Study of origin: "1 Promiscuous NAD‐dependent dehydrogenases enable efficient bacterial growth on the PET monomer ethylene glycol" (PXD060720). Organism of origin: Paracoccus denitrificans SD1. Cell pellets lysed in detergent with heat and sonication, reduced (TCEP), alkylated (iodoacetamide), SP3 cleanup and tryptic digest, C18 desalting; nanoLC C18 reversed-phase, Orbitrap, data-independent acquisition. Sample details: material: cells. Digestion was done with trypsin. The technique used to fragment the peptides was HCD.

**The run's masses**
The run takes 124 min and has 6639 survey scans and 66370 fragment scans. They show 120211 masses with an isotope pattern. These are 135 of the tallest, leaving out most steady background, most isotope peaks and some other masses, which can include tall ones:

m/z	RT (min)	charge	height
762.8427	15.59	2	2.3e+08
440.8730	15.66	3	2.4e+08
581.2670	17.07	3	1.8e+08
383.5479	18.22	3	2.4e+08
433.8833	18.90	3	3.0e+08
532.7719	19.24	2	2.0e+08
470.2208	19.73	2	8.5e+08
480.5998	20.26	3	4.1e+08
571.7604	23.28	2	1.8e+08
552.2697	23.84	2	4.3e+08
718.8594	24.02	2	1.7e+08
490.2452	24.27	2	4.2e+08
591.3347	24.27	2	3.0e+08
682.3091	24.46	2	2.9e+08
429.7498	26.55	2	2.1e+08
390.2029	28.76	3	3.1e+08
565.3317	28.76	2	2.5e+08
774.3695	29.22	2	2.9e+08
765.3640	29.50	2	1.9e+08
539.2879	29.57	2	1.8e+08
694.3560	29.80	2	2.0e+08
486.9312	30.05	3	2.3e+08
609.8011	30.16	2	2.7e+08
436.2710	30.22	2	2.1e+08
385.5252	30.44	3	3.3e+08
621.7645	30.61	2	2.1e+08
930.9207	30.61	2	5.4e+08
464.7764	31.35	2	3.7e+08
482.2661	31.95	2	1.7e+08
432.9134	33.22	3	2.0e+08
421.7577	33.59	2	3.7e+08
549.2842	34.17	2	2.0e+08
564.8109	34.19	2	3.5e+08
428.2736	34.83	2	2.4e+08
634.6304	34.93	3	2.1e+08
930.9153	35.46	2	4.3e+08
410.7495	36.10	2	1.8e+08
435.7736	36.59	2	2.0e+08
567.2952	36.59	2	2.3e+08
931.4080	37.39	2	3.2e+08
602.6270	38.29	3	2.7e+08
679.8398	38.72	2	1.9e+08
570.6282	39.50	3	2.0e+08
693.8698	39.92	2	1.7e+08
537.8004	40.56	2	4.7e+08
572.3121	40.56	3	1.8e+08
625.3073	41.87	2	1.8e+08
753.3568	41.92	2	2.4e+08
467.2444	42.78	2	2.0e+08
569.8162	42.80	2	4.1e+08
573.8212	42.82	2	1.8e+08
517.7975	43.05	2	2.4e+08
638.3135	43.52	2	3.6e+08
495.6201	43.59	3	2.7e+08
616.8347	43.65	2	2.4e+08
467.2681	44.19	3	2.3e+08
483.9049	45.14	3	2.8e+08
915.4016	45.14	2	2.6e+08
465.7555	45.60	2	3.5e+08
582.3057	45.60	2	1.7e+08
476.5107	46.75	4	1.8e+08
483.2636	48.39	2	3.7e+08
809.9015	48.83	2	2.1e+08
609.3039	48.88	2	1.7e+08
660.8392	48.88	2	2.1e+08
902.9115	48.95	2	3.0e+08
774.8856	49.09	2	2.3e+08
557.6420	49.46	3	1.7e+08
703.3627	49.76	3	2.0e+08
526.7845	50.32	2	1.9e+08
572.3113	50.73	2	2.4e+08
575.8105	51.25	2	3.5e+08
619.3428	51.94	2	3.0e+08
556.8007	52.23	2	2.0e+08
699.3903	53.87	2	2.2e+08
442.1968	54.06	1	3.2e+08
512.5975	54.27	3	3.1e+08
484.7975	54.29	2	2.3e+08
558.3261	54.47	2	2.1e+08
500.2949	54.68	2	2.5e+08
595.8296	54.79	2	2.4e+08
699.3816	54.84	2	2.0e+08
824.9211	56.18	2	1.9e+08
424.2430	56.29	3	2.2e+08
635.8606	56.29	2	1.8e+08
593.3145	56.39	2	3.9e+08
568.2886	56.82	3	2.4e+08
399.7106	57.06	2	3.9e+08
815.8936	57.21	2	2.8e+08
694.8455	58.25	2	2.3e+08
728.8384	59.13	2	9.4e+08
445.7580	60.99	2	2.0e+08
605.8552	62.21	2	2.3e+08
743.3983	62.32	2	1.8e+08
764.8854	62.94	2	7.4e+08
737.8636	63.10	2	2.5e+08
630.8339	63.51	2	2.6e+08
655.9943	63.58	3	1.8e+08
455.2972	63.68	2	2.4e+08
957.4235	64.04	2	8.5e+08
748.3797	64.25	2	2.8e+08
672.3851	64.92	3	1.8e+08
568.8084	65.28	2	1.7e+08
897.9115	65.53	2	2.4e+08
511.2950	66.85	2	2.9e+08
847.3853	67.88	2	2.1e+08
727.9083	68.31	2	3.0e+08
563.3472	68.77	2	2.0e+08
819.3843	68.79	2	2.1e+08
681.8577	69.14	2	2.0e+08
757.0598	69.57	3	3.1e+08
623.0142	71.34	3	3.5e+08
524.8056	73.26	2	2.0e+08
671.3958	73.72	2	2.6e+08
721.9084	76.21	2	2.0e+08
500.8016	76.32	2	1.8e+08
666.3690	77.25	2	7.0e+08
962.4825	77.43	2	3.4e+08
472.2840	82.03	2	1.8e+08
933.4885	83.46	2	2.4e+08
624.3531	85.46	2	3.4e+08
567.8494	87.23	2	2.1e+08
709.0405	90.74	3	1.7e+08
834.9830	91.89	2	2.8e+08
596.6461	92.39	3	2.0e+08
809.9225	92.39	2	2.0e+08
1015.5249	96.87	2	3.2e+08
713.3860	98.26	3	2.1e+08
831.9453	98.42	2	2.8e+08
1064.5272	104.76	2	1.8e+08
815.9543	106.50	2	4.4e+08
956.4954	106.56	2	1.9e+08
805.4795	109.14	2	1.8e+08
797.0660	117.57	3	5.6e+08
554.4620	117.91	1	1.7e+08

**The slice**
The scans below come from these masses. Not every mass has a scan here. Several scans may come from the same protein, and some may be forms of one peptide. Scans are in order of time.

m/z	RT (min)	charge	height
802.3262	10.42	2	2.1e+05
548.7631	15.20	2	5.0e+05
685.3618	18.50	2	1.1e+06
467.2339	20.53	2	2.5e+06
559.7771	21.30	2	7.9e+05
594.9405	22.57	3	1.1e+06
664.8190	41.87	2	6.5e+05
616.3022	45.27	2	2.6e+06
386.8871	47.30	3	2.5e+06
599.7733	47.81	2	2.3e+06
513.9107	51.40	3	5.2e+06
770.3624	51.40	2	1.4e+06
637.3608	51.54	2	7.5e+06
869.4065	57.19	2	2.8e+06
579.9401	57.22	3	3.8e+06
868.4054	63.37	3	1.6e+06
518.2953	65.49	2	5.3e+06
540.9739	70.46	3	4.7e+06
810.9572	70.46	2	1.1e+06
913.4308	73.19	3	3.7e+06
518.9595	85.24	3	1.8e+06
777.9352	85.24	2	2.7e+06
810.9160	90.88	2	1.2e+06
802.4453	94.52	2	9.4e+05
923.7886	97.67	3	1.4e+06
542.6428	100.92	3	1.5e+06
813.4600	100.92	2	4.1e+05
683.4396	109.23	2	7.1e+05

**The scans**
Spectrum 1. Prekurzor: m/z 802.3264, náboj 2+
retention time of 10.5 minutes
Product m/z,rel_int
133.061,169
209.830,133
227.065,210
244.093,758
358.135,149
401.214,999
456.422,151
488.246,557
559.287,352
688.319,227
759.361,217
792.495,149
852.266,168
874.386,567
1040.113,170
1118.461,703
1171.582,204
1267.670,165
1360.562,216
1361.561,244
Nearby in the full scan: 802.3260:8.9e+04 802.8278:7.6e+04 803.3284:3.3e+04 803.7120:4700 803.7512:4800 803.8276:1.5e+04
Peptide matches:
1) DQNQDEDAEASPER, 99%
Fragment ions: 227.065 b(2)-NH3, 244.093 b(2), 358.135 b(3), 401.214 y(3), 488.246 y(4), 559.287 y(5), 688.319 y(6), 759.361 y(7), 874.386 y(8), 1118.461 y(10), 1360.562 y(12), 1361.561 y(12) 13C

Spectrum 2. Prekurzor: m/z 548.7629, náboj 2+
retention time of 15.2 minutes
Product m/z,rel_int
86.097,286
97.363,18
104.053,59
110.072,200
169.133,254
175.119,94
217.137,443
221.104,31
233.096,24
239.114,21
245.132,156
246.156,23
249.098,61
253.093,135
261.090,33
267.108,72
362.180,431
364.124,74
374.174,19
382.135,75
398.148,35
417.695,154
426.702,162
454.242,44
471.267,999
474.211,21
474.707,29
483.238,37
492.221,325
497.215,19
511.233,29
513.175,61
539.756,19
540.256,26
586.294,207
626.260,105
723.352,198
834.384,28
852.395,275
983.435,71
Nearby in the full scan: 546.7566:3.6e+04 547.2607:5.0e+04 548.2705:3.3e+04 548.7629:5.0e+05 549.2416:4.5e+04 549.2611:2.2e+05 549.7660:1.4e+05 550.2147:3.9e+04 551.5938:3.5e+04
Peptide matches: no peptide assigned

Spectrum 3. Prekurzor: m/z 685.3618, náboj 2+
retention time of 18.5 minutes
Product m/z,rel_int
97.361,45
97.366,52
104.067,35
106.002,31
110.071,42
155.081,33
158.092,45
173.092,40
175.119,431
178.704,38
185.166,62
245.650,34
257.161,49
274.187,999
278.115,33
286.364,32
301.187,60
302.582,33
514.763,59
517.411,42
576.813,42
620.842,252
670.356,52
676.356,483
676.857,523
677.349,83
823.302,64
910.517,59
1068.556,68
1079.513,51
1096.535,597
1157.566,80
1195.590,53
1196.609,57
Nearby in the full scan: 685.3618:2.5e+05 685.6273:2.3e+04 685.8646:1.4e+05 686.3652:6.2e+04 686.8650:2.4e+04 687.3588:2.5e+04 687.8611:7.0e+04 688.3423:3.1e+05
Peptide matches: no peptide assigned

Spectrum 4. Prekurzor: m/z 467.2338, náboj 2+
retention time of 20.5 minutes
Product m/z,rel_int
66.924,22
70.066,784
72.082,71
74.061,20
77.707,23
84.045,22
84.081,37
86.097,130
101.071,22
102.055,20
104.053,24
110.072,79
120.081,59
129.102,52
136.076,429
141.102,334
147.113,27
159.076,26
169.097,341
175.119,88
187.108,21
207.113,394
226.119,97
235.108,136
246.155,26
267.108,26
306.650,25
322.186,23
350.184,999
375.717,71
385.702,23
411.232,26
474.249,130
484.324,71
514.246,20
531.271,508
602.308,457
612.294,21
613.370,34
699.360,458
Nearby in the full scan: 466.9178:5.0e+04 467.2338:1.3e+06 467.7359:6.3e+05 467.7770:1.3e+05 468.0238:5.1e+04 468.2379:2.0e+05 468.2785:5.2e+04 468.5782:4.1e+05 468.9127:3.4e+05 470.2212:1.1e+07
Peptide matches:
1) YAPAGPMAR, 99%
Fragment ions: 70.066 immonium P, 104.053 immonium M, 136.076 immonium Y, 141.102 internal AP-CO, 169.097 internal AP, 175.119 y(1), 207.113 a(2), 226.119 internal PAG, 235.108 b(2), 246.155 y(2), 350.184 y(7)²⁺, 385.702 y(8)²⁺, 474.249 y(4), 514.246 y(5)-NH3, 531.271 y(5), 602.308 y(6), 699.360 y(7)

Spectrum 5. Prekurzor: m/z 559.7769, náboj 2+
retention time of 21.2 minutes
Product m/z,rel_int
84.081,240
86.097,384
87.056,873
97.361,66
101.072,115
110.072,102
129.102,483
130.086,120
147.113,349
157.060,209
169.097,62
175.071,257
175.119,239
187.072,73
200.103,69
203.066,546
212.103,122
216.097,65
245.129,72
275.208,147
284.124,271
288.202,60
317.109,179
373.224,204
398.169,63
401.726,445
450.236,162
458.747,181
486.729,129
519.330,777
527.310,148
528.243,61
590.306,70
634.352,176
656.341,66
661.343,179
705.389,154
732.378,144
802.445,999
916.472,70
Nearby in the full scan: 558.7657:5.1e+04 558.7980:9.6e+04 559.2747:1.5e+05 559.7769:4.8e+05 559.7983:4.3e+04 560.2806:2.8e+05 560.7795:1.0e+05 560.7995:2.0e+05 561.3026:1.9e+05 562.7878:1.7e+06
Peptide matches:
1) SDNPADPFKK, 99%
Fragment ions: 84.081 immonium K-NH3, 87.056 immonium N, 129.102 y(1)-H2O, 130.086 y(1)-NH3, 147.113 y(1), 169.097 internal PA, 175.071 a(2), 187.072 internal AD, 203.066 b(2), 212.103 internal NP, 245.129 internal PF, 275.208 y(2), 284.124 internal PAD, 317.109 b(3), 373.224 internal PFK, 398.169 internal DNPA, 401.726 y(7)²⁺, 450.236 y(8)-NH3²⁺, 458.747 y(8)²⁺, 486.729 b(9)²⁺, 519.330 y(4), 634.352 y(5), 656.341 internal PADPFK, 705.389 y(6), 802.445 y(7)
Probably co-isolated: AADQAAVNAMR [z=2] - 175.119 y(1), 528.243 b(6), 590.306 y(5), 661.343 y(6), 732.378 y(7)

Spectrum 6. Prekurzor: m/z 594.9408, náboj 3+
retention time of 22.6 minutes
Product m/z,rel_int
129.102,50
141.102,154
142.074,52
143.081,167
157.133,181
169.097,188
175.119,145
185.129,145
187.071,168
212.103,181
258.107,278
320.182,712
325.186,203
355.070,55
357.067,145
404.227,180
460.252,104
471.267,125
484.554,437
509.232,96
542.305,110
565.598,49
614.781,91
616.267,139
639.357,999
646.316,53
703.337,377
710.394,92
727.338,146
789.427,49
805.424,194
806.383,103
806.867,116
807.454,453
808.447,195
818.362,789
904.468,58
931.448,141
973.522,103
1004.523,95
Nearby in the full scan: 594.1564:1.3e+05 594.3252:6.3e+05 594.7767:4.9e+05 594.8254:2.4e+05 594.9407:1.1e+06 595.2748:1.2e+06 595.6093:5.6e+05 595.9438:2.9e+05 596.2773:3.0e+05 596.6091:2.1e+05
Peptide matches: no peptide assigned

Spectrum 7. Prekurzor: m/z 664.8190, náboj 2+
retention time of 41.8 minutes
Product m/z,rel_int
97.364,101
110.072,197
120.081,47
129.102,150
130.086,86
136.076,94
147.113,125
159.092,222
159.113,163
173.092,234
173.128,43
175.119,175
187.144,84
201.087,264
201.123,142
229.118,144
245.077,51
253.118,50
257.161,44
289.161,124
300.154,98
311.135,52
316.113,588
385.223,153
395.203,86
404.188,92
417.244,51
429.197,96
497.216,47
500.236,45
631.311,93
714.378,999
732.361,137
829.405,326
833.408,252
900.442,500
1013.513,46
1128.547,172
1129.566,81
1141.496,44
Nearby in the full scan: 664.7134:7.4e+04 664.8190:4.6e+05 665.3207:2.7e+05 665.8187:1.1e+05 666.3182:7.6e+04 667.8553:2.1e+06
Peptide matches:
1) AEDLADPAELER, 99%
Fragment ions: 173.092 a(2), 175.119 y(1), 201.087 b(2), 201.123 internal DL-CO, 229.118 internal DL, 245.077 internal ED, 300.154 internal DLA, 316.113 b(3), 417.244 y(3), 429.197 b(4), 500.236 b(5), 714.378 y(6), 829.405 y(7), 900.442 y(8), 1128.547 y(10)

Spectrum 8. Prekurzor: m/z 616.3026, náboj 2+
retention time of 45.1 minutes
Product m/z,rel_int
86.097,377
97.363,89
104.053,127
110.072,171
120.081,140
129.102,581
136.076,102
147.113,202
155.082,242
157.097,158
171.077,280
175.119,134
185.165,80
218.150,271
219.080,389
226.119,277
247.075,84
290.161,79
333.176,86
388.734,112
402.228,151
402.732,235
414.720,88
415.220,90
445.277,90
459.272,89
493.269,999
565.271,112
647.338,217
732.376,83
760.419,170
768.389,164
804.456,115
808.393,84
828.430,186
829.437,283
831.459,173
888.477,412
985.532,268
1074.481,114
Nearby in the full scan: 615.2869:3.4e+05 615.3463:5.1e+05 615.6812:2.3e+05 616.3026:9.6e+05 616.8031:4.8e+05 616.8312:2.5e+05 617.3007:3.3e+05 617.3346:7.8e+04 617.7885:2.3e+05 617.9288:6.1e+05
Peptide matches:
1) DMPGALSNIDAK, 99%
Fragment ions: 86.097 immonium L/I, 104.053 immonium M, 129.102 y(1)-H2O, 147.113 y(1), 155.082 internal PG, 218.150 y(2), 219.080 a(2), 226.119 internal PGA, 247.075 b(2), 333.176 y(3), 493.269 y(10)²⁺, 647.338 y(6), 760.419 y(7), 831.459 y(8), 888.477 y(9), 985.532 y(10)

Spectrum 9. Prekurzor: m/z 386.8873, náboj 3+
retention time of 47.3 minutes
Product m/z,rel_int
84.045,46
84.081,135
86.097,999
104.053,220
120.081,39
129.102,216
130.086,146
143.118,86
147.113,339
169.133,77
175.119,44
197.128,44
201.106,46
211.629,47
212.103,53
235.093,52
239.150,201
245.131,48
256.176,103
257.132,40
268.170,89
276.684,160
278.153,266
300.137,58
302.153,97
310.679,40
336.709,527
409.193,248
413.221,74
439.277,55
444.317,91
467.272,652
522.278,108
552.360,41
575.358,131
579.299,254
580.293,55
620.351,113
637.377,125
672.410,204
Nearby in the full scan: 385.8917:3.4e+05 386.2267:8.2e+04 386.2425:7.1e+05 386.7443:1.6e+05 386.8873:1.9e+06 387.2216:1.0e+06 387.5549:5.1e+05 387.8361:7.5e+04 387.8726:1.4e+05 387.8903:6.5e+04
Peptide matches:
1) VRPNLGLMMK, 99%
Fragment ions: 84.081 immonium K-NH3, 86.097 immonium L/I, 104.053 immonium M, 120.081 b(2)-NH3²⁺, 129.102 y(1)-H2O, 130.086 y(1)-NH3, 147.113 y(1), 212.103 internal PN, 239.150 b(2)-NH3, 245.131 internal LM, 256.176 b(2), 278.153 y(2), 302.153 internal GLM, 310.679 b(6)-NH3²⁺, 409.193 y(3), 439.277 a(4), 467.272 b(4), 522.278 y(4), 579.299 y(5), 620.351 b(6)-NH3, 637.377 b(6)

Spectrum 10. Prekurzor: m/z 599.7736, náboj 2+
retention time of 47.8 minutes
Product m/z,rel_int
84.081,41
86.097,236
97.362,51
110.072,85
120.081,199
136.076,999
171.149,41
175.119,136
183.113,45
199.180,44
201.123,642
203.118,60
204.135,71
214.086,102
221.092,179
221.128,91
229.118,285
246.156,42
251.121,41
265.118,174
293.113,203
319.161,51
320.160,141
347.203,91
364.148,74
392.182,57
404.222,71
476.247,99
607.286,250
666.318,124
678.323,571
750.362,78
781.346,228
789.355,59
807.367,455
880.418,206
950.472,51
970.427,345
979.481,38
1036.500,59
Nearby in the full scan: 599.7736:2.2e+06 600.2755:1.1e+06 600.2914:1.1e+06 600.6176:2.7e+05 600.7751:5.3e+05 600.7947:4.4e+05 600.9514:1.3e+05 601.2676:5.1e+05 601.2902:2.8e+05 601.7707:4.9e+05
Peptide matches:
1) DLYEAMETAR, 99%
Fragment ions: 86.097 immonium L/I, 136.076 immonium Y, 175.119 y(1), 201.123 a(2), 229.118 b(2), 246.156 y(2), 265.118 internal YE-CO, 293.113 internal YE, 347.203 y(3), 364.148 internal YEA, 392.182 b(3), 476.247 y(4), 607.286 y(5), 678.323 y(6), 789.355 y(7)-H2O, 807.367 y(7), 970.427 y(8)
Probably co-isolated: YGVVDFDATGR [z=2] - 221.092 b(2), 320.160 b(3), 404.222 y(4), 666.318 y(6), 781.346 y(7), 880.418 y(8), 979.481 y(9), 1036.500 y(10)

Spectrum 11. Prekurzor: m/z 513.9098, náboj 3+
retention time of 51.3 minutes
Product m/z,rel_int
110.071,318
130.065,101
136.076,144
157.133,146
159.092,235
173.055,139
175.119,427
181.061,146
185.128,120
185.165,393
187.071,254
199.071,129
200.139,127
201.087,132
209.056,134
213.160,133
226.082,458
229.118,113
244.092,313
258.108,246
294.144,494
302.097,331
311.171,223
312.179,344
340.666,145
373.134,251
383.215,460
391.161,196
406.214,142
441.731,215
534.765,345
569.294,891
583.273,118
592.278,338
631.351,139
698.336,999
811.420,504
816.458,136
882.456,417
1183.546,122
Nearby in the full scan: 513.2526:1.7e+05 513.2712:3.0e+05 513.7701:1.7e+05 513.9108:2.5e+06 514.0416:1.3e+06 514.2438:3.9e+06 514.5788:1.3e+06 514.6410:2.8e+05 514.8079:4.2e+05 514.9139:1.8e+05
Peptide matches:
1) ENIDGEALEWAHR, 99%
Fragment ions: 110.071 immonium H, 157.133 internal AL-CO, 159.092 immonium W, 173.055 internal DG, 175.119 y(1), 185.128 internal AL, 187.071 internal GE, 201.087 internal EA, 226.082 b(2)-H2O, 229.118 internal ID, 244.092 b(2), 258.108 internal GEA, 302.097 internal DGE, 312.179 y(2), 340.666 y(5)-H2O²⁺, 373.134 internal DGEA, 383.215 y(3), 406.214 y(6)²⁺, 441.731 y(7)²⁺, 534.765 y(9)²⁺, 569.294 y(4), 583.273 y(10)-H2O²⁺, 592.278 y(10)²⁺, 698.336 y(5), 811.420 y(6), 882.456 y(7), 1183.546 y(10)

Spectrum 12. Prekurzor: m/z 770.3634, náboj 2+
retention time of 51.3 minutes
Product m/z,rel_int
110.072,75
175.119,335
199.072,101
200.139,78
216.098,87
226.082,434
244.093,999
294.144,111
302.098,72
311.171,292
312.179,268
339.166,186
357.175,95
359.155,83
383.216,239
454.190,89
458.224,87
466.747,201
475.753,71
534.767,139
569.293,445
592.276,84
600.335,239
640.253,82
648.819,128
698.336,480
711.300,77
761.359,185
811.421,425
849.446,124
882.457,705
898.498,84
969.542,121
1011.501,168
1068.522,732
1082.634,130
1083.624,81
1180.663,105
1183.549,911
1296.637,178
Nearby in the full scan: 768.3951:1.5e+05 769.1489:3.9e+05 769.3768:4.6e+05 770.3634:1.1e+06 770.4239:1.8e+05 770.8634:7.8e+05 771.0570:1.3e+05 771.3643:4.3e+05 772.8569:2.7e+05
The same neutral mass as scan 11, in a different charge state and at about the same time. Recurring here: that scan's y(3), y(4), y(5), y(6), y(7), y(9)²⁺, y(10) and y(10)²⁺.
Peptide matches:
1) ENIDGEALEWAHR, 99%
Fragment ions: 110.072 immonium H, 175.119 y(1), 216.098 a(2), 226.082 b(2)-H2O, 244.093 b(2), 302.098 internal DGE, 312.179 y(2), 339.166 b(3)-H2O, 357.175 b(3), 383.216 y(3), 454.190 b(4)-H2O, 534.767 y(9)²⁺, 569.293 y(4), 592.276 y(10)²⁺, 640.253 b(6)-H2O, 648.819 y(11)²⁺, 698.336 y(5), 711.300 b(7)-H2O, 761.359 precursor-H2O²⁺, 811.421 y(6), 882.457 y(7), 1011.501 y(8), 1068.522 y(9), 1183.549 y(10), 1296.637 y(11)
Probably co-isolated: ADTAVLAAQVPAVEGK [z=2] - 359.155 b(4), 458.224 b(5), 600.335 y(6), 898.498 y(9), 969.542 y(10)

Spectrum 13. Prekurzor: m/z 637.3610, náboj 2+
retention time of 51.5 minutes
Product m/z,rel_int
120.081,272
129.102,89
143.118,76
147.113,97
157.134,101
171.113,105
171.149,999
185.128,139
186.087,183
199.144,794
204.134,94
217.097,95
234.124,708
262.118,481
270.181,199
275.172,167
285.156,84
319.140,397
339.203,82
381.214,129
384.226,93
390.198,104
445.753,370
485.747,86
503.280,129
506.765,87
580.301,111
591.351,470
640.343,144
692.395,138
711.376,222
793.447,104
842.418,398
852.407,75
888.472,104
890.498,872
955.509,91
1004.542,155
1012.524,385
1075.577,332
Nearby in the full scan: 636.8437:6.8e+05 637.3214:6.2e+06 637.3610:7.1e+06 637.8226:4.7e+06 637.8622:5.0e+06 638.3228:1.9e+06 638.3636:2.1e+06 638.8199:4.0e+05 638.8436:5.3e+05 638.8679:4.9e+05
Peptide matches:
1) VVANPTTPLSFK, 99%
Fragment ions: 120.081 immonium F, 129.102 y(1)-H2O, 143.118 internal VA-CO, 147.113 y(1), 171.113 internal VA, 171.149 a(2), 186.087 internal AN, 199.144 b(2), 270.181 b(3), 285.156 internal VAN, 381.214 y(3), 384.226 b(4), 445.753 y(8)²⁺, 591.351 y(5), 692.395 y(6), 793.447 y(7), 890.498 y(8), 1004.542 y(9), 1075.577 y(10)
Probably co-isolated: NFGIMAHIDAGK [z=2] - 204.134 y(2), 262.118 b(2), 275.172 y(3), 319.140 b(3), 390.198 y(4), 503.280 y(5), 640.343 y(6), 711.376 y(7), 842.418 y(8), 955.509 y(9), 1012.524 y(10)

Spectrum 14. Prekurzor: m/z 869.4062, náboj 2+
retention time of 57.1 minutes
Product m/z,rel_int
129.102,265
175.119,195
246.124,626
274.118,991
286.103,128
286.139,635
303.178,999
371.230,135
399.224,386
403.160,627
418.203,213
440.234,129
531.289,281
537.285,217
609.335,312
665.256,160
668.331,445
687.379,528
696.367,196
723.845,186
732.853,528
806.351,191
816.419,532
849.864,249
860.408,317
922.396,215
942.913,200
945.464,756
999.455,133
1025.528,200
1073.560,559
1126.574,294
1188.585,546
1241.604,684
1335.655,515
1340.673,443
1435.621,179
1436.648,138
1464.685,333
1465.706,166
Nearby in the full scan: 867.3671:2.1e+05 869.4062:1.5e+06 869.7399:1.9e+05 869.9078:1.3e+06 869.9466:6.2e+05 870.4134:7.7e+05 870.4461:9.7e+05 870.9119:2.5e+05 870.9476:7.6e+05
Peptide matches:
1) SWEFDKEEGVLDAGR, 99%
Fragment ions: 175.119 y(1), 246.124 a(2), 274.118 b(2), 303.178 y(3), 403.160 b(3), 418.203 y(4), 531.289 y(5), 537.285 y(10)²⁺, 665.256 b(5), 668.331 y(12)²⁺, 687.379 y(7), 723.845 y(13)-H2O²⁺, 732.853 y(13)²⁺, 816.419 y(8), 860.408 precursor-H2O²⁺, 922.396 b(7), 945.464 y(9), 1073.560 y(10), 1188.585 y(11), 1335.655 y(12), 1464.685 y(13)
Probably co-isolated: ADVLVDTSELSPHDLK [z=2] - 286.139 b(3), 399.224 b(4), 609.335 y(5), 696.367 y(6), 1025.528 y(9), 1126.574 y(10), 1241.604 y(11), 1340.673 y(12)

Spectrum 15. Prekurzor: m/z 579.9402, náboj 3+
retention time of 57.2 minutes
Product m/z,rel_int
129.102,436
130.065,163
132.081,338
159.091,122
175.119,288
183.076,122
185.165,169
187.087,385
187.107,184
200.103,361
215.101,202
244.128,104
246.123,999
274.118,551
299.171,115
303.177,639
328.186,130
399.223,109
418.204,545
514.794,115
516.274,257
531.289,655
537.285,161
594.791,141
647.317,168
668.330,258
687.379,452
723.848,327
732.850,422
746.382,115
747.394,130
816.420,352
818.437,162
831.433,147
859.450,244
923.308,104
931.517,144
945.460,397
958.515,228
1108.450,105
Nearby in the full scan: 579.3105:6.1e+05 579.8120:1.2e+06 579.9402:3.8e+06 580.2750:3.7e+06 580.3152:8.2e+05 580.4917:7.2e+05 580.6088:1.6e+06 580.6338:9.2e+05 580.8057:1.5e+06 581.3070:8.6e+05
Same neutral mass as scan 14, at another charge and at about the same time. The peaks in common include scan 14's y(4), y(5), y(7), y(8), y(9), y(10)²⁺, y(12)²⁺ and y(13)²⁺.
Peptide matches:
1) SWEFDKEEGVLDAGR, 99%
Fragment ions: 159.091 immonium W, 175.119 y(1), 244.128 internal DK, 246.123 a(2), 274.118 b(2), 303.177 y(3), 328.186 internal VLD, 399.223 internal EGVL, 418.204 y(4), 531.289 y(5), 537.285 y(10)²⁺, 594.791 y(11)²⁺, 668.330 y(12)²⁺, 687.379 y(7), 723.848 y(13)-H2O²⁺, 732.850 y(13)²⁺, 816.420 y(8), 945.460 y(9), 1108.450 b(9)

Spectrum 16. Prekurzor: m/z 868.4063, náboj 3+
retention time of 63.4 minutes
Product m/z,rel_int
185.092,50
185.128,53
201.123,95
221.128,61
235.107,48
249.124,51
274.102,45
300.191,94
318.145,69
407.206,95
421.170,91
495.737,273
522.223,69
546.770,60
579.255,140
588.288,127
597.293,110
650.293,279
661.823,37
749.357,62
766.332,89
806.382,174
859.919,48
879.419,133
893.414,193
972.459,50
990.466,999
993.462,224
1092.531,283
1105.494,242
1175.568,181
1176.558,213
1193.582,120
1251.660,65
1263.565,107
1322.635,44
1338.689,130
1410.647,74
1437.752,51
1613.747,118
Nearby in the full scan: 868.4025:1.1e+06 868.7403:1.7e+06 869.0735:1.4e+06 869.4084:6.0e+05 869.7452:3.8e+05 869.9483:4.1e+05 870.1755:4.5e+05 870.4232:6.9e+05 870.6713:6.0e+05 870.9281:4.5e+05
Peptide matches:
1) ALAEDHELNVTFSADPSGVAGDTMR, 99%
Fragment ions: 185.092 internal PS, 185.128 b(2), 201.123 internal VT, 221.128 internal TF-CO, 235.107 internal FS, 249.124 internal TF, 274.102 internal SAD, 407.206 y(3), 421.170 internal FSAD, 495.737 y(10)²⁺, 546.770 b(10)²⁺, 579.255 y(5), 588.288 b(11)-H2O²⁺, 597.293 b(11)²⁺, 650.293 y(6), 661.823 b(12)-H2O²⁺, 749.357 y(7), 766.332 b(7), 806.382 y(8), 879.419 b(8), 893.414 y(9), 972.459 y(10)-H2O, 990.466 y(10), 993.462 b(9), 1092.531 b(10), 1105.494 y(11), 1175.568 b(11)-H2O, 1176.558 b(11)-NH3, 1193.582 b(11), 1263.565 y(13), 1322.635 b(12)-H2O, 1613.747 b(15)

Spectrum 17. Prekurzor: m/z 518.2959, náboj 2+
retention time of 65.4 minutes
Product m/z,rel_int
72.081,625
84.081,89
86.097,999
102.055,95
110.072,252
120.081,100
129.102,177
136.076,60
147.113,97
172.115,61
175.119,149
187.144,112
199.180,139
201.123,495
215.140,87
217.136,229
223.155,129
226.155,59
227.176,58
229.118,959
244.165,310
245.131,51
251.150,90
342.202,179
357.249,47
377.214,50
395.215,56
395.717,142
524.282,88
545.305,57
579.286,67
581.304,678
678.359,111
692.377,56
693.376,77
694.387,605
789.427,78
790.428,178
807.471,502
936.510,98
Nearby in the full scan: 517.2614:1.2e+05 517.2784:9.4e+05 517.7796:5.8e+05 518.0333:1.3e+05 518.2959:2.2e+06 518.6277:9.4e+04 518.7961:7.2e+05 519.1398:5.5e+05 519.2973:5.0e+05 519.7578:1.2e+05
Peptide matches:
1) VEILGFTTR, 99%
Fragment ions: 72.081 immonium V, 86.097 immonium L/I, 102.055 immonium E, 120.081 immonium F, 175.119 y(1), 199.180 internal IL-CO, 201.123 a(2), 227.176 internal IL, 229.118 b(2), 342.202 b(3), 377.214 y(3), 524.282 y(4), 581.304 y(5), 694.387 y(6), 807.471 y(7), 936.510 y(8)

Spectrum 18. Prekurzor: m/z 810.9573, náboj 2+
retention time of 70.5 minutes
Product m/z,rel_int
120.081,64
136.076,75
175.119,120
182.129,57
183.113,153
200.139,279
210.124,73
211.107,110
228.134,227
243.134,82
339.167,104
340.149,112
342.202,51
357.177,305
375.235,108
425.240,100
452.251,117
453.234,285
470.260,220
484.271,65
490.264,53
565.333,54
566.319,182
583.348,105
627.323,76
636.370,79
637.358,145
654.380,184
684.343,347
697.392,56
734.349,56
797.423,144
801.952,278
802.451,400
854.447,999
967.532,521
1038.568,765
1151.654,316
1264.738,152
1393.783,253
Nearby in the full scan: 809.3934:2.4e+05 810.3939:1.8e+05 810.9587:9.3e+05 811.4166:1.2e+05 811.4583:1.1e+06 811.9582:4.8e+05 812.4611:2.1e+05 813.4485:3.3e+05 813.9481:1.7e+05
Peptide matches:
1) QVELLAIGIGHDVTR, 99%
Fragment ions: 175.119 y(1), 200.139 a(2), 210.124 b(2)-H2O, 211.107 b(2)-NH3, 228.134 b(2), 243.134 internal EL, 339.167 b(3)-H2O, 340.149 b(3)-NH3, 342.202 internal VEL, 357.177 b(3), 375.235 y(3), 452.251 b(4)-H2O, 453.234 b(4)-NH3, 470.260 b(4), 484.271 y(9)²⁺, 490.264 y(4), 565.333 b(5)-H2O, 583.348 b(5), 627.323 y(5), 636.370 b(6)-H2O, 637.358 b(6)-NH3, 654.380 b(6), 684.343 y(6), 697.392 y(13)²⁺, 797.423 y(7), 801.952 precursor-H2O²⁺, 802.451 precursor-NH3²⁺, 854.447 y(8), 967.532 y(9), 1038.568 y(10), 1151.654 y(11), 1264.738 y(12), 1393.783 y(13)

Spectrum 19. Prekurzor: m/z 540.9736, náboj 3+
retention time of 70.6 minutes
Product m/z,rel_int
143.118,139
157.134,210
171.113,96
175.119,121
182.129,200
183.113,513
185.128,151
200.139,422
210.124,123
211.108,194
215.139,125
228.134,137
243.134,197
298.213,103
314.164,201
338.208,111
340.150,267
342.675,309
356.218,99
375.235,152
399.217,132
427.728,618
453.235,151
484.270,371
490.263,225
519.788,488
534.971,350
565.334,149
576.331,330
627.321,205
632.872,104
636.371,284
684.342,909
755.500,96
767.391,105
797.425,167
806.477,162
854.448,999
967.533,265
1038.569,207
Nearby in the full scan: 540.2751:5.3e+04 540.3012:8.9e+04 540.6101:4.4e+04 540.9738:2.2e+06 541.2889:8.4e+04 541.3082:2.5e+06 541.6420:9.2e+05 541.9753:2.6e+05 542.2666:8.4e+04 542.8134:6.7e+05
The same neutral mass as scan 18, at another charge and at about the same time. The peaks in common include that scan's y(4), y(5), y(6), y(7), y(8), y(9), y(9)²⁺ and y(10).
Peptide matches:
1) QVELLAIGIGHDVTR, 99%
Fragment ions: 143.118 internal IG-CO, 157.134 internal LA-CO, 171.113 internal IG, 175.119 y(1), 185.128 internal LA, 200.139 a(2), 210.124 b(2)-H2O, 211.108 b(2)-NH3, 215.139 internal EL-CO, 228.134 b(2), 243.134 internal EL, 298.213 internal LLA, 314.164 y(5)²⁺, 338.208 internal ELL-H2O, 340.150 b(3)-NH3, 342.675 y(6)²⁺, 356.218 internal ELL, 375.235 y(3), 399.217 y(7)²⁺, 427.728 y(8)²⁺, 453.235 b(4)-NH3, 484.270 y(9)²⁺, 490.263 y(4), 519.788 y(10)²⁺, 534.971 precursor-H2O³⁺, 565.334 b(5)-H2O, 576.331 y(11)²⁺, 627.321 y(5), 632.872 y(12)²⁺, 636.371 b(6)-H2O, 684.342 y(6), 797.425 y(7), 806.477 b(8)-H2O, 854.448 y(8), 967.533 y(9), 1038.569 y(10)

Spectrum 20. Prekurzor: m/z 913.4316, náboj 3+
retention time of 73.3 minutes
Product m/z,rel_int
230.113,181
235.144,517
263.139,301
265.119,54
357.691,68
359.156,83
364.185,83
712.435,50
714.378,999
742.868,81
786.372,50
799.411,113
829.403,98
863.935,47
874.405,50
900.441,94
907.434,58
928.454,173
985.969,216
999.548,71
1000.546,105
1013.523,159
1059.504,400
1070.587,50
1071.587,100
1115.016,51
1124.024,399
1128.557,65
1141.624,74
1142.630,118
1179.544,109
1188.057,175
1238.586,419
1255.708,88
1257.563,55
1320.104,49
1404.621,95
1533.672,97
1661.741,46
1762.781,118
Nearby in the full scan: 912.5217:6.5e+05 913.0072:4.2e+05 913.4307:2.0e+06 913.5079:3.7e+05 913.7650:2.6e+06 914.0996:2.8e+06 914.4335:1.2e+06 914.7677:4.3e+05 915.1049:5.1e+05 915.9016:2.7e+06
Compared with scan 7, this peptide measures about 1409.65 Da heavier. Shared peaks include scan 7's y(6), y(7), y(8) and y(10).
Peptide matches:
1) VYTQEFDEEIRAEDLADPAELER, 99%
Fragment ions: 235.144 a(2), 263.139 b(2), 265.119 internal YT, 357.691 y(6)²⁺, 359.156 internal TQE, 364.185 b(3), 714.378 y(6), 742.868 y(13)²⁺, 799.411 y(14)²⁺, 829.403 y(7), 863.935 y(15)²⁺, 900.441 y(8), 907.434 precursor-H2O³⁺, 928.454 y(16)²⁺, 985.969 y(17)²⁺, 1013.523 y(9), 1059.504 y(18)²⁺, 1115.016 y(19)-H2O²⁺, 1124.024 y(19)²⁺, 1128.557 y(10), 1179.544 y(20)-NH3²⁺, 1188.057 y(20)²⁺, 1238.586 y(21)²⁺, 1320.104 y(22)²⁺
Probably co-isolated: QTDLLLAAGETPAAVNIK [z=2] - 230.113 b(2), 712.435 y(7), 999.548 y(10), 1070.587 y(11), 1141.624 y(12)

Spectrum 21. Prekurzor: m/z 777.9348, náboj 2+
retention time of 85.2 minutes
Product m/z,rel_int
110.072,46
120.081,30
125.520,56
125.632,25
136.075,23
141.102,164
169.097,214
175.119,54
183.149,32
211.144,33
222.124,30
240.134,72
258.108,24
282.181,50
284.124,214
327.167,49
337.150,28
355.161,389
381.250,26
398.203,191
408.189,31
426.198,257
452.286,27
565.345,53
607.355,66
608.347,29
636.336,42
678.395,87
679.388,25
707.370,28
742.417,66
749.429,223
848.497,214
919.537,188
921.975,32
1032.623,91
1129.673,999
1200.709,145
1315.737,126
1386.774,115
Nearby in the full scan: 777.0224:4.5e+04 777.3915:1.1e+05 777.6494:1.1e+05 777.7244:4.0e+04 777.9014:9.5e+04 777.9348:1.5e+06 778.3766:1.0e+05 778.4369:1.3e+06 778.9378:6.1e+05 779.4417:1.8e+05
Peptide matches:
1) APADAPLAVAAGYIVR, 99%
Fragment ions: 136.075 immonium Y, 141.102 a(2), 169.097 b(2), 175.119 y(1), 183.149 internal PL-CO, 211.144 internal PL, 222.124 b(3)-H2O, 240.134 b(3), 258.108 internal ADA, 282.181 internal APL, 284.124 internal PAD, 327.167 a(4), 337.150 b(4)-H2O, 355.161 b(4), 381.250 internal PLAV, 398.203 a(5), 408.189 b(5)-H2O, 426.198 b(5), 452.286 internal PLAVA, 565.345 y(11)²⁺, 607.355 y(5), 636.336 b(7), 678.395 y(6), 707.370 b(8), 742.417 y(15)²⁺, 749.429 y(7), 848.497 y(8), 919.537 y(9), 1032.623 y(10), 1129.673 y(11), 1200.709 y(12), 1315.737 y(13), 1386.774 y(14)

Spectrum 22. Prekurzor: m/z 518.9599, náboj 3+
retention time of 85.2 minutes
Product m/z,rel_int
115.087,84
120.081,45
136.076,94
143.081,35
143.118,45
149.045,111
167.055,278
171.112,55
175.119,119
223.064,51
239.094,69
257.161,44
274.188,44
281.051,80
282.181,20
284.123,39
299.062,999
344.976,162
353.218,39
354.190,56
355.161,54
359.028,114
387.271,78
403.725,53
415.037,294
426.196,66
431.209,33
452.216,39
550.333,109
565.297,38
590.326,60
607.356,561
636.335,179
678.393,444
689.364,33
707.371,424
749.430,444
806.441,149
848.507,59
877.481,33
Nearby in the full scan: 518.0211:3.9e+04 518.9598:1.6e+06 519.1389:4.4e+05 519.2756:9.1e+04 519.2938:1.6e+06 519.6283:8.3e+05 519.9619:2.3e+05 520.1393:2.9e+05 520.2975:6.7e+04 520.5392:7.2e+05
The same neutral mass as scan 21, in a different charge state and at about the same time. The peaks in common include scan 21's b(5), b(7), b(8), y(1), y(5), y(6), y(7) and y(8).
Peptide matches:
1) APADAPLAVAAGYIVR, 99%
Fragment ions: 115.087 internal AA-CO, 136.076 immonium Y, 143.081 internal AA, 143.118 internal AV-CO, 171.112 internal AV, 175.119 y(1), 257.161 y(2)-NH3, 274.188 y(2), 282.181 internal APL, 284.123 internal PAD, 353.218 internal APLA, 355.161 b(4), 387.271 y(3), 426.196 b(5), 452.216 internal PADAP, 550.333 y(4), 565.297 internal PADAPL, 590.326 y(5)-NH3, 607.356 y(5), 636.335 b(7), 678.393 y(6), 689.364 b(8)-H2O, 707.371 b(8), 749.430 y(7), 806.441 b(9), 848.507 y(8), 877.481 b(10)

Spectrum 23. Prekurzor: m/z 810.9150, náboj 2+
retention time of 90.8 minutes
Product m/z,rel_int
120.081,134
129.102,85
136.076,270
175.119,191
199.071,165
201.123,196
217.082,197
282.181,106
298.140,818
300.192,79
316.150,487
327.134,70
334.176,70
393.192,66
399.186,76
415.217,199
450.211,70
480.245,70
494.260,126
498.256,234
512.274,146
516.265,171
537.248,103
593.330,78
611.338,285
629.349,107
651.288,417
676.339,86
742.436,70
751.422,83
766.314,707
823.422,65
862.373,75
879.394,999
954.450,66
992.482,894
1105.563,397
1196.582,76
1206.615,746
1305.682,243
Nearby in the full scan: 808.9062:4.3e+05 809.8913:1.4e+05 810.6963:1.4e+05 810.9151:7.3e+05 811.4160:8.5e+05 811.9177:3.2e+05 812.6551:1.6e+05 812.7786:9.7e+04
Peptide matches:
1) DTVVTLLLDNSGSMR, 70%
2) DTVVTLLIDNSGSMR, 30%
The sequence fits with Ile and with Leu.
Fragment ions for the leading candidate: 175.119 y(1), 199.071 b(2)-H2O, 201.123 internal TV, 217.082 b(2), 282.181 internal TVV-H2O, 298.140 b(3)-H2O, 300.192 internal TVV, 316.150 b(3), 393.192 y(3), 415.217 b(4), 450.211 y(4), 498.256 b(5)-H2O, 516.265 b(5), 537.248 y(5), 611.338 b(6)-H2O, 629.349 b(6), 651.288 y(6), 742.436 b(7), 766.314 y(7), 862.373 y(8)-NH3, 879.394 y(8), 992.482 y(9), 1105.563 y(10), 1206.615 y(11), 1305.682 y(12)

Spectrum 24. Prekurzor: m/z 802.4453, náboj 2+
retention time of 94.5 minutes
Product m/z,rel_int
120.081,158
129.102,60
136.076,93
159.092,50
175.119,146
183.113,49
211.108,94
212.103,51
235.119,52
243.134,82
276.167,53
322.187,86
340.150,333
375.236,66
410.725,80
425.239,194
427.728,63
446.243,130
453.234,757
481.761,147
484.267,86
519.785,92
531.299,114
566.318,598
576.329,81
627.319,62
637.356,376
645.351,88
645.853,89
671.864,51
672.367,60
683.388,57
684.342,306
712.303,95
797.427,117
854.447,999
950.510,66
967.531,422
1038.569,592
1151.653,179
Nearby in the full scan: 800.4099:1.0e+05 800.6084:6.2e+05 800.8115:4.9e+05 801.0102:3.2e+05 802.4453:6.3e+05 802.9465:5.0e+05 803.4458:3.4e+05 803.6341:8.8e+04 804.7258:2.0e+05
Relative to scan 19, the neutral mass is about 17.02 Da lighter. Recurring here: scan 19's y(7), y(8), y(8)²⁺, y(9), y(9)²⁺, y(10), y(10)²⁺ and y(11)²⁺. Shifted by that mass: scan 19's b(2) to 211.108.
Peptide matches:
1) [Gln->pyro-Glu]-QVELLAIGIGHDVTR, 99%
Fragment ions: 175.119 y(1), 183.113 a(2), 211.108 b(2), 243.134 internal EL, 276.167 y(2), 340.150 b(3), 375.236 y(3), 425.239 a(4), 427.728 y(8)²⁺, 453.234 b(4), 484.267 y(9)²⁺, 519.785 y(10)²⁺, 566.318 b(5), 576.329 y(11)²⁺, 627.319 y(5), 637.356 b(6), 684.342 y(6), 797.427 y(7), 854.447 y(8), 950.510 y(9)-NH3, 967.531 y(9), 1038.569 y(10), 1151.653 y(11)

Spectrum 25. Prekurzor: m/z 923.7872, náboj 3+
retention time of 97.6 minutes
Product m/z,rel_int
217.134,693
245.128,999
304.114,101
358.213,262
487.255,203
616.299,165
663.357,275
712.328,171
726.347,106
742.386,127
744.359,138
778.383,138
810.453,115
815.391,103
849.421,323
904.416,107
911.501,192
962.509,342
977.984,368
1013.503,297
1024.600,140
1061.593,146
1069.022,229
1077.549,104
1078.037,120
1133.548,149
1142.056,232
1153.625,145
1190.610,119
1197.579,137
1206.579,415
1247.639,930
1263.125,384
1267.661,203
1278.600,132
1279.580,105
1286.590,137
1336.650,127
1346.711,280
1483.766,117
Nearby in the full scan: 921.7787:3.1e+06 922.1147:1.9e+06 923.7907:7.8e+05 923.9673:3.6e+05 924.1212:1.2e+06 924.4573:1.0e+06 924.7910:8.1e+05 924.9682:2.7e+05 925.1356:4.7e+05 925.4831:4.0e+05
Peptide matches:
1) PFIEEQAGADLDHVGEVLADQAAFAR, 99%
Fragment ions: 217.134 a(2), 245.128 b(2), 358.213 b(3), 487.255 b(4), 616.299 b(5), 663.357 y(6), 712.328 b(13)²⁺, 726.347 b(6)-H2O, 742.386 y(14)²⁺, 744.359 b(6), 778.383 y(7), 815.391 b(7), 849.421 y(8), 962.509 y(9), 977.984 y(19)²⁺, 1013.503 y(20)²⁺, 1069.022 y(21)-NH3²⁺, 1133.548 y(22)-NH3²⁺, 1142.056 y(22)²⁺, 1190.610 y(11), 1197.579 y(23)-H2O²⁺, 1206.579 y(23)²⁺, 1247.639 y(12), 1263.125 y(24)²⁺, 1286.590 b(12), 1336.650 y(25)²⁺, 1346.711 y(13), 1483.766 y(14)

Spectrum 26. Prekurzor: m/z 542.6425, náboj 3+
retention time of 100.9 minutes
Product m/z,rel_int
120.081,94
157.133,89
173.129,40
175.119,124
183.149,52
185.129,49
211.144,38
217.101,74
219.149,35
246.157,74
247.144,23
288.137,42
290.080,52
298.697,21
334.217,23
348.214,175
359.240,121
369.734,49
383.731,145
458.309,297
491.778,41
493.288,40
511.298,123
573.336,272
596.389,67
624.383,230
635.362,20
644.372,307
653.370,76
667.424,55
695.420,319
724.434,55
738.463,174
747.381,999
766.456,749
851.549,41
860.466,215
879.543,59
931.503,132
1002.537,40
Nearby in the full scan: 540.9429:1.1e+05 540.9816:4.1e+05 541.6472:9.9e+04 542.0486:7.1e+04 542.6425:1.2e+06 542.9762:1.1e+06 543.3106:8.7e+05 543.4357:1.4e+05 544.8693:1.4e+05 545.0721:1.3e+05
Peptide matches:
1) GRPISIAAICADVLAR, 90%
Fragment ions: 157.133 internal IA-CO, 175.119 y(1), 183.149 internal PI-CO, 185.129 internal IA, 211.144 internal PI, 217.101 internal IC, 246.157 y(2), 288.137 internal AIC, 290.080 internal CAD, 348.214 b(7)²⁺, 359.240 y(3), 383.731 b(8)²⁺, 458.309 y(4), 491.778 b(10)²⁺, 493.288 b(5)-H2O, 511.298 b(5), 573.336 y(5), 596.389 a(6), 624.383 b(6), 644.372 y(6), 667.424 a(7), 695.420 b(7), 738.463 a(8), 747.381 y(7), 766.456 b(8), 851.549 a(9), 860.466 y(8), 879.543 b(9), 931.503 y(9), 1002.537 y(10)

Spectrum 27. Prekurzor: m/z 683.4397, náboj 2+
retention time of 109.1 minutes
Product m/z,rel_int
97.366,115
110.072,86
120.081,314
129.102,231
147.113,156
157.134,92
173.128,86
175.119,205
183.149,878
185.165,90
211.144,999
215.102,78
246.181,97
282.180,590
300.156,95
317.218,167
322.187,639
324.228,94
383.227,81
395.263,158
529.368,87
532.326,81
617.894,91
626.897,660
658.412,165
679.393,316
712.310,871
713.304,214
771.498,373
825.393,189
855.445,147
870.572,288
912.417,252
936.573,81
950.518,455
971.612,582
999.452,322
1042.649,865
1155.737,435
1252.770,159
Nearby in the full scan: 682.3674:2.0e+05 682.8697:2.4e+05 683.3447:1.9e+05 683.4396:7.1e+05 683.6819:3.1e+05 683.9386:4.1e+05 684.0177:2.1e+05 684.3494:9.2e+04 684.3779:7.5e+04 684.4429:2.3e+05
Peptide matches:
1) IPLATVIEVLAVK, 99%
Fragment ions: 129.102 y(1)-H2O, 147.113 y(1), 183.149 a(2), 211.144 b(2), 246.181 y(2), 282.180 internal PLA, 317.218 y(3), 324.228 b(3), 383.227 internal PLAT, 395.263 b(4), 529.368 y(5), 617.894 y(12)-H2O²⁺, 626.897 y(12)²⁺, 658.412 y(6), 771.498 y(7), 870.572 y(8), 936.573 b(9), 971.612 y(9), 1042.649 y(10), 1155.737 y(11)
Probably co-isolated: HPALLFVDGVSSIGSMDFR [z=3] - 175.119 y(1), 322.187 y(2), 532.326 b(5), 679.393 b(6), 712.310 y(6), 825.393 y(7), 912.417 y(8), 999.452 y(9)

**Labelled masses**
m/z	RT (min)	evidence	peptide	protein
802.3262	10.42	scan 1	DQNQDEDAEASPER	Cobaltochelatase subunit CobT (A1B439)
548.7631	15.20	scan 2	unknown	-
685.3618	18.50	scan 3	unknown	-
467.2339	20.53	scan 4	YAPAGPMAR	Cobaltochelatase subunit CobT (A1B439)
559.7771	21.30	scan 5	SDNPADPFKK	Cobaltochelatase subunit CobT (A1B439)
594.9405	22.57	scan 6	unknown	-
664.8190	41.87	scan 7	AEDLADPAELER	Cobaltochelatase subunit CobT (A1B439)
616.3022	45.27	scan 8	DMPGALSNIDAK	Cobaltochelatase subunit CobT (A1B439)
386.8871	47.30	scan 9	VRPNLGLMMK	Cobaltochelatase subunit CobT (A1B439)
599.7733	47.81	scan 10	DLYEAMETAR	Cobaltochelatase subunit CobT (A1B439)
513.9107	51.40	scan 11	ENIDGEALEWAHR	Cobaltochelatase subunit CobT (A1B439)
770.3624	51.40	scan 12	ENIDGEALEWAHR	Cobaltochelatase subunit CobT (A1B439)
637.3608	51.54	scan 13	VVANPTTPLSFK	Cobaltochelatase subunit CobT (A1B439)
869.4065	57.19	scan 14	SWEFDKEEGVLDAGR	Cobaltochelatase subunit CobT (A1B439)
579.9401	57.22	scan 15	SWEFDKEEGVLDAGR	Cobaltochelatase subunit CobT (A1B439)
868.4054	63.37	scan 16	ALAEDHELNVTFSADPSGVAGDTMR	Cobaltochelatase subunit CobT (A1B439)
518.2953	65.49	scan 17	VEILGFTTR	Cobaltochelatase subunit CobT (A1B439)
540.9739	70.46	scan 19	QVELLAIGIGHDVTR	Cobaltochelatase subunit CobT (A1B439)
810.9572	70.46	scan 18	QVELLAIGIGHDVTR	Cobaltochelatase subunit CobT (A1B439)
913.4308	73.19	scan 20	VYTQEFDEEIRAEDLADPAELER	Cobaltochelatase subunit CobT (A1B439)
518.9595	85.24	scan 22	APADAPLAVAAGYIVR	Cobaltochelatase subunit CobT (A1B439)
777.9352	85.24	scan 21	APADAPLAVAAGYIVR	Cobaltochelatase subunit CobT (A1B439)
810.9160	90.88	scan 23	DTVVTLLLDNSGSMR (I or L uncertain)	Cobaltochelatase subunit CobT (A1B439)
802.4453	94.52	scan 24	[Gln->pyro-Glu]-QVELLAIGIGHDVTR	Cobaltochelatase subunit CobT (A1B439)
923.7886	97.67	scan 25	PFIEEQAGADLDHVGEVLADQAAFAR	Cobaltochelatase subunit CobT (A1B439)
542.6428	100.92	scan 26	GRPISIAAICADVLAR	Cobaltochelatase subunit CobT (A1B439)
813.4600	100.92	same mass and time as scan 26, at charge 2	GRPISIAAICADVLAR	Cobaltochelatase subunit CobT (A1B439)
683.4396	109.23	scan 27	IPLATVIEVLAVK	Transport system permease protein (A1B1R8)

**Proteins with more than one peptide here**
- Scans 1, 4, 5, 7, 8, 9, 10, 11, 12, 13, 14, 15, 16, 17, 18, 19, 20, 21, 22, 23, 24, 25 and 26: 18 peptides of Cobaltochelatase subunit CobT (Pden_2191, A1B439). These scans cover residues 4-13, 21-45, 83-101, 109-120, 135-150, 171-196, 240-253, 304-326, 360-374, 378-389, 398-428, 437-445, 486-495, 501-513 and 563-577 of its 620 residues.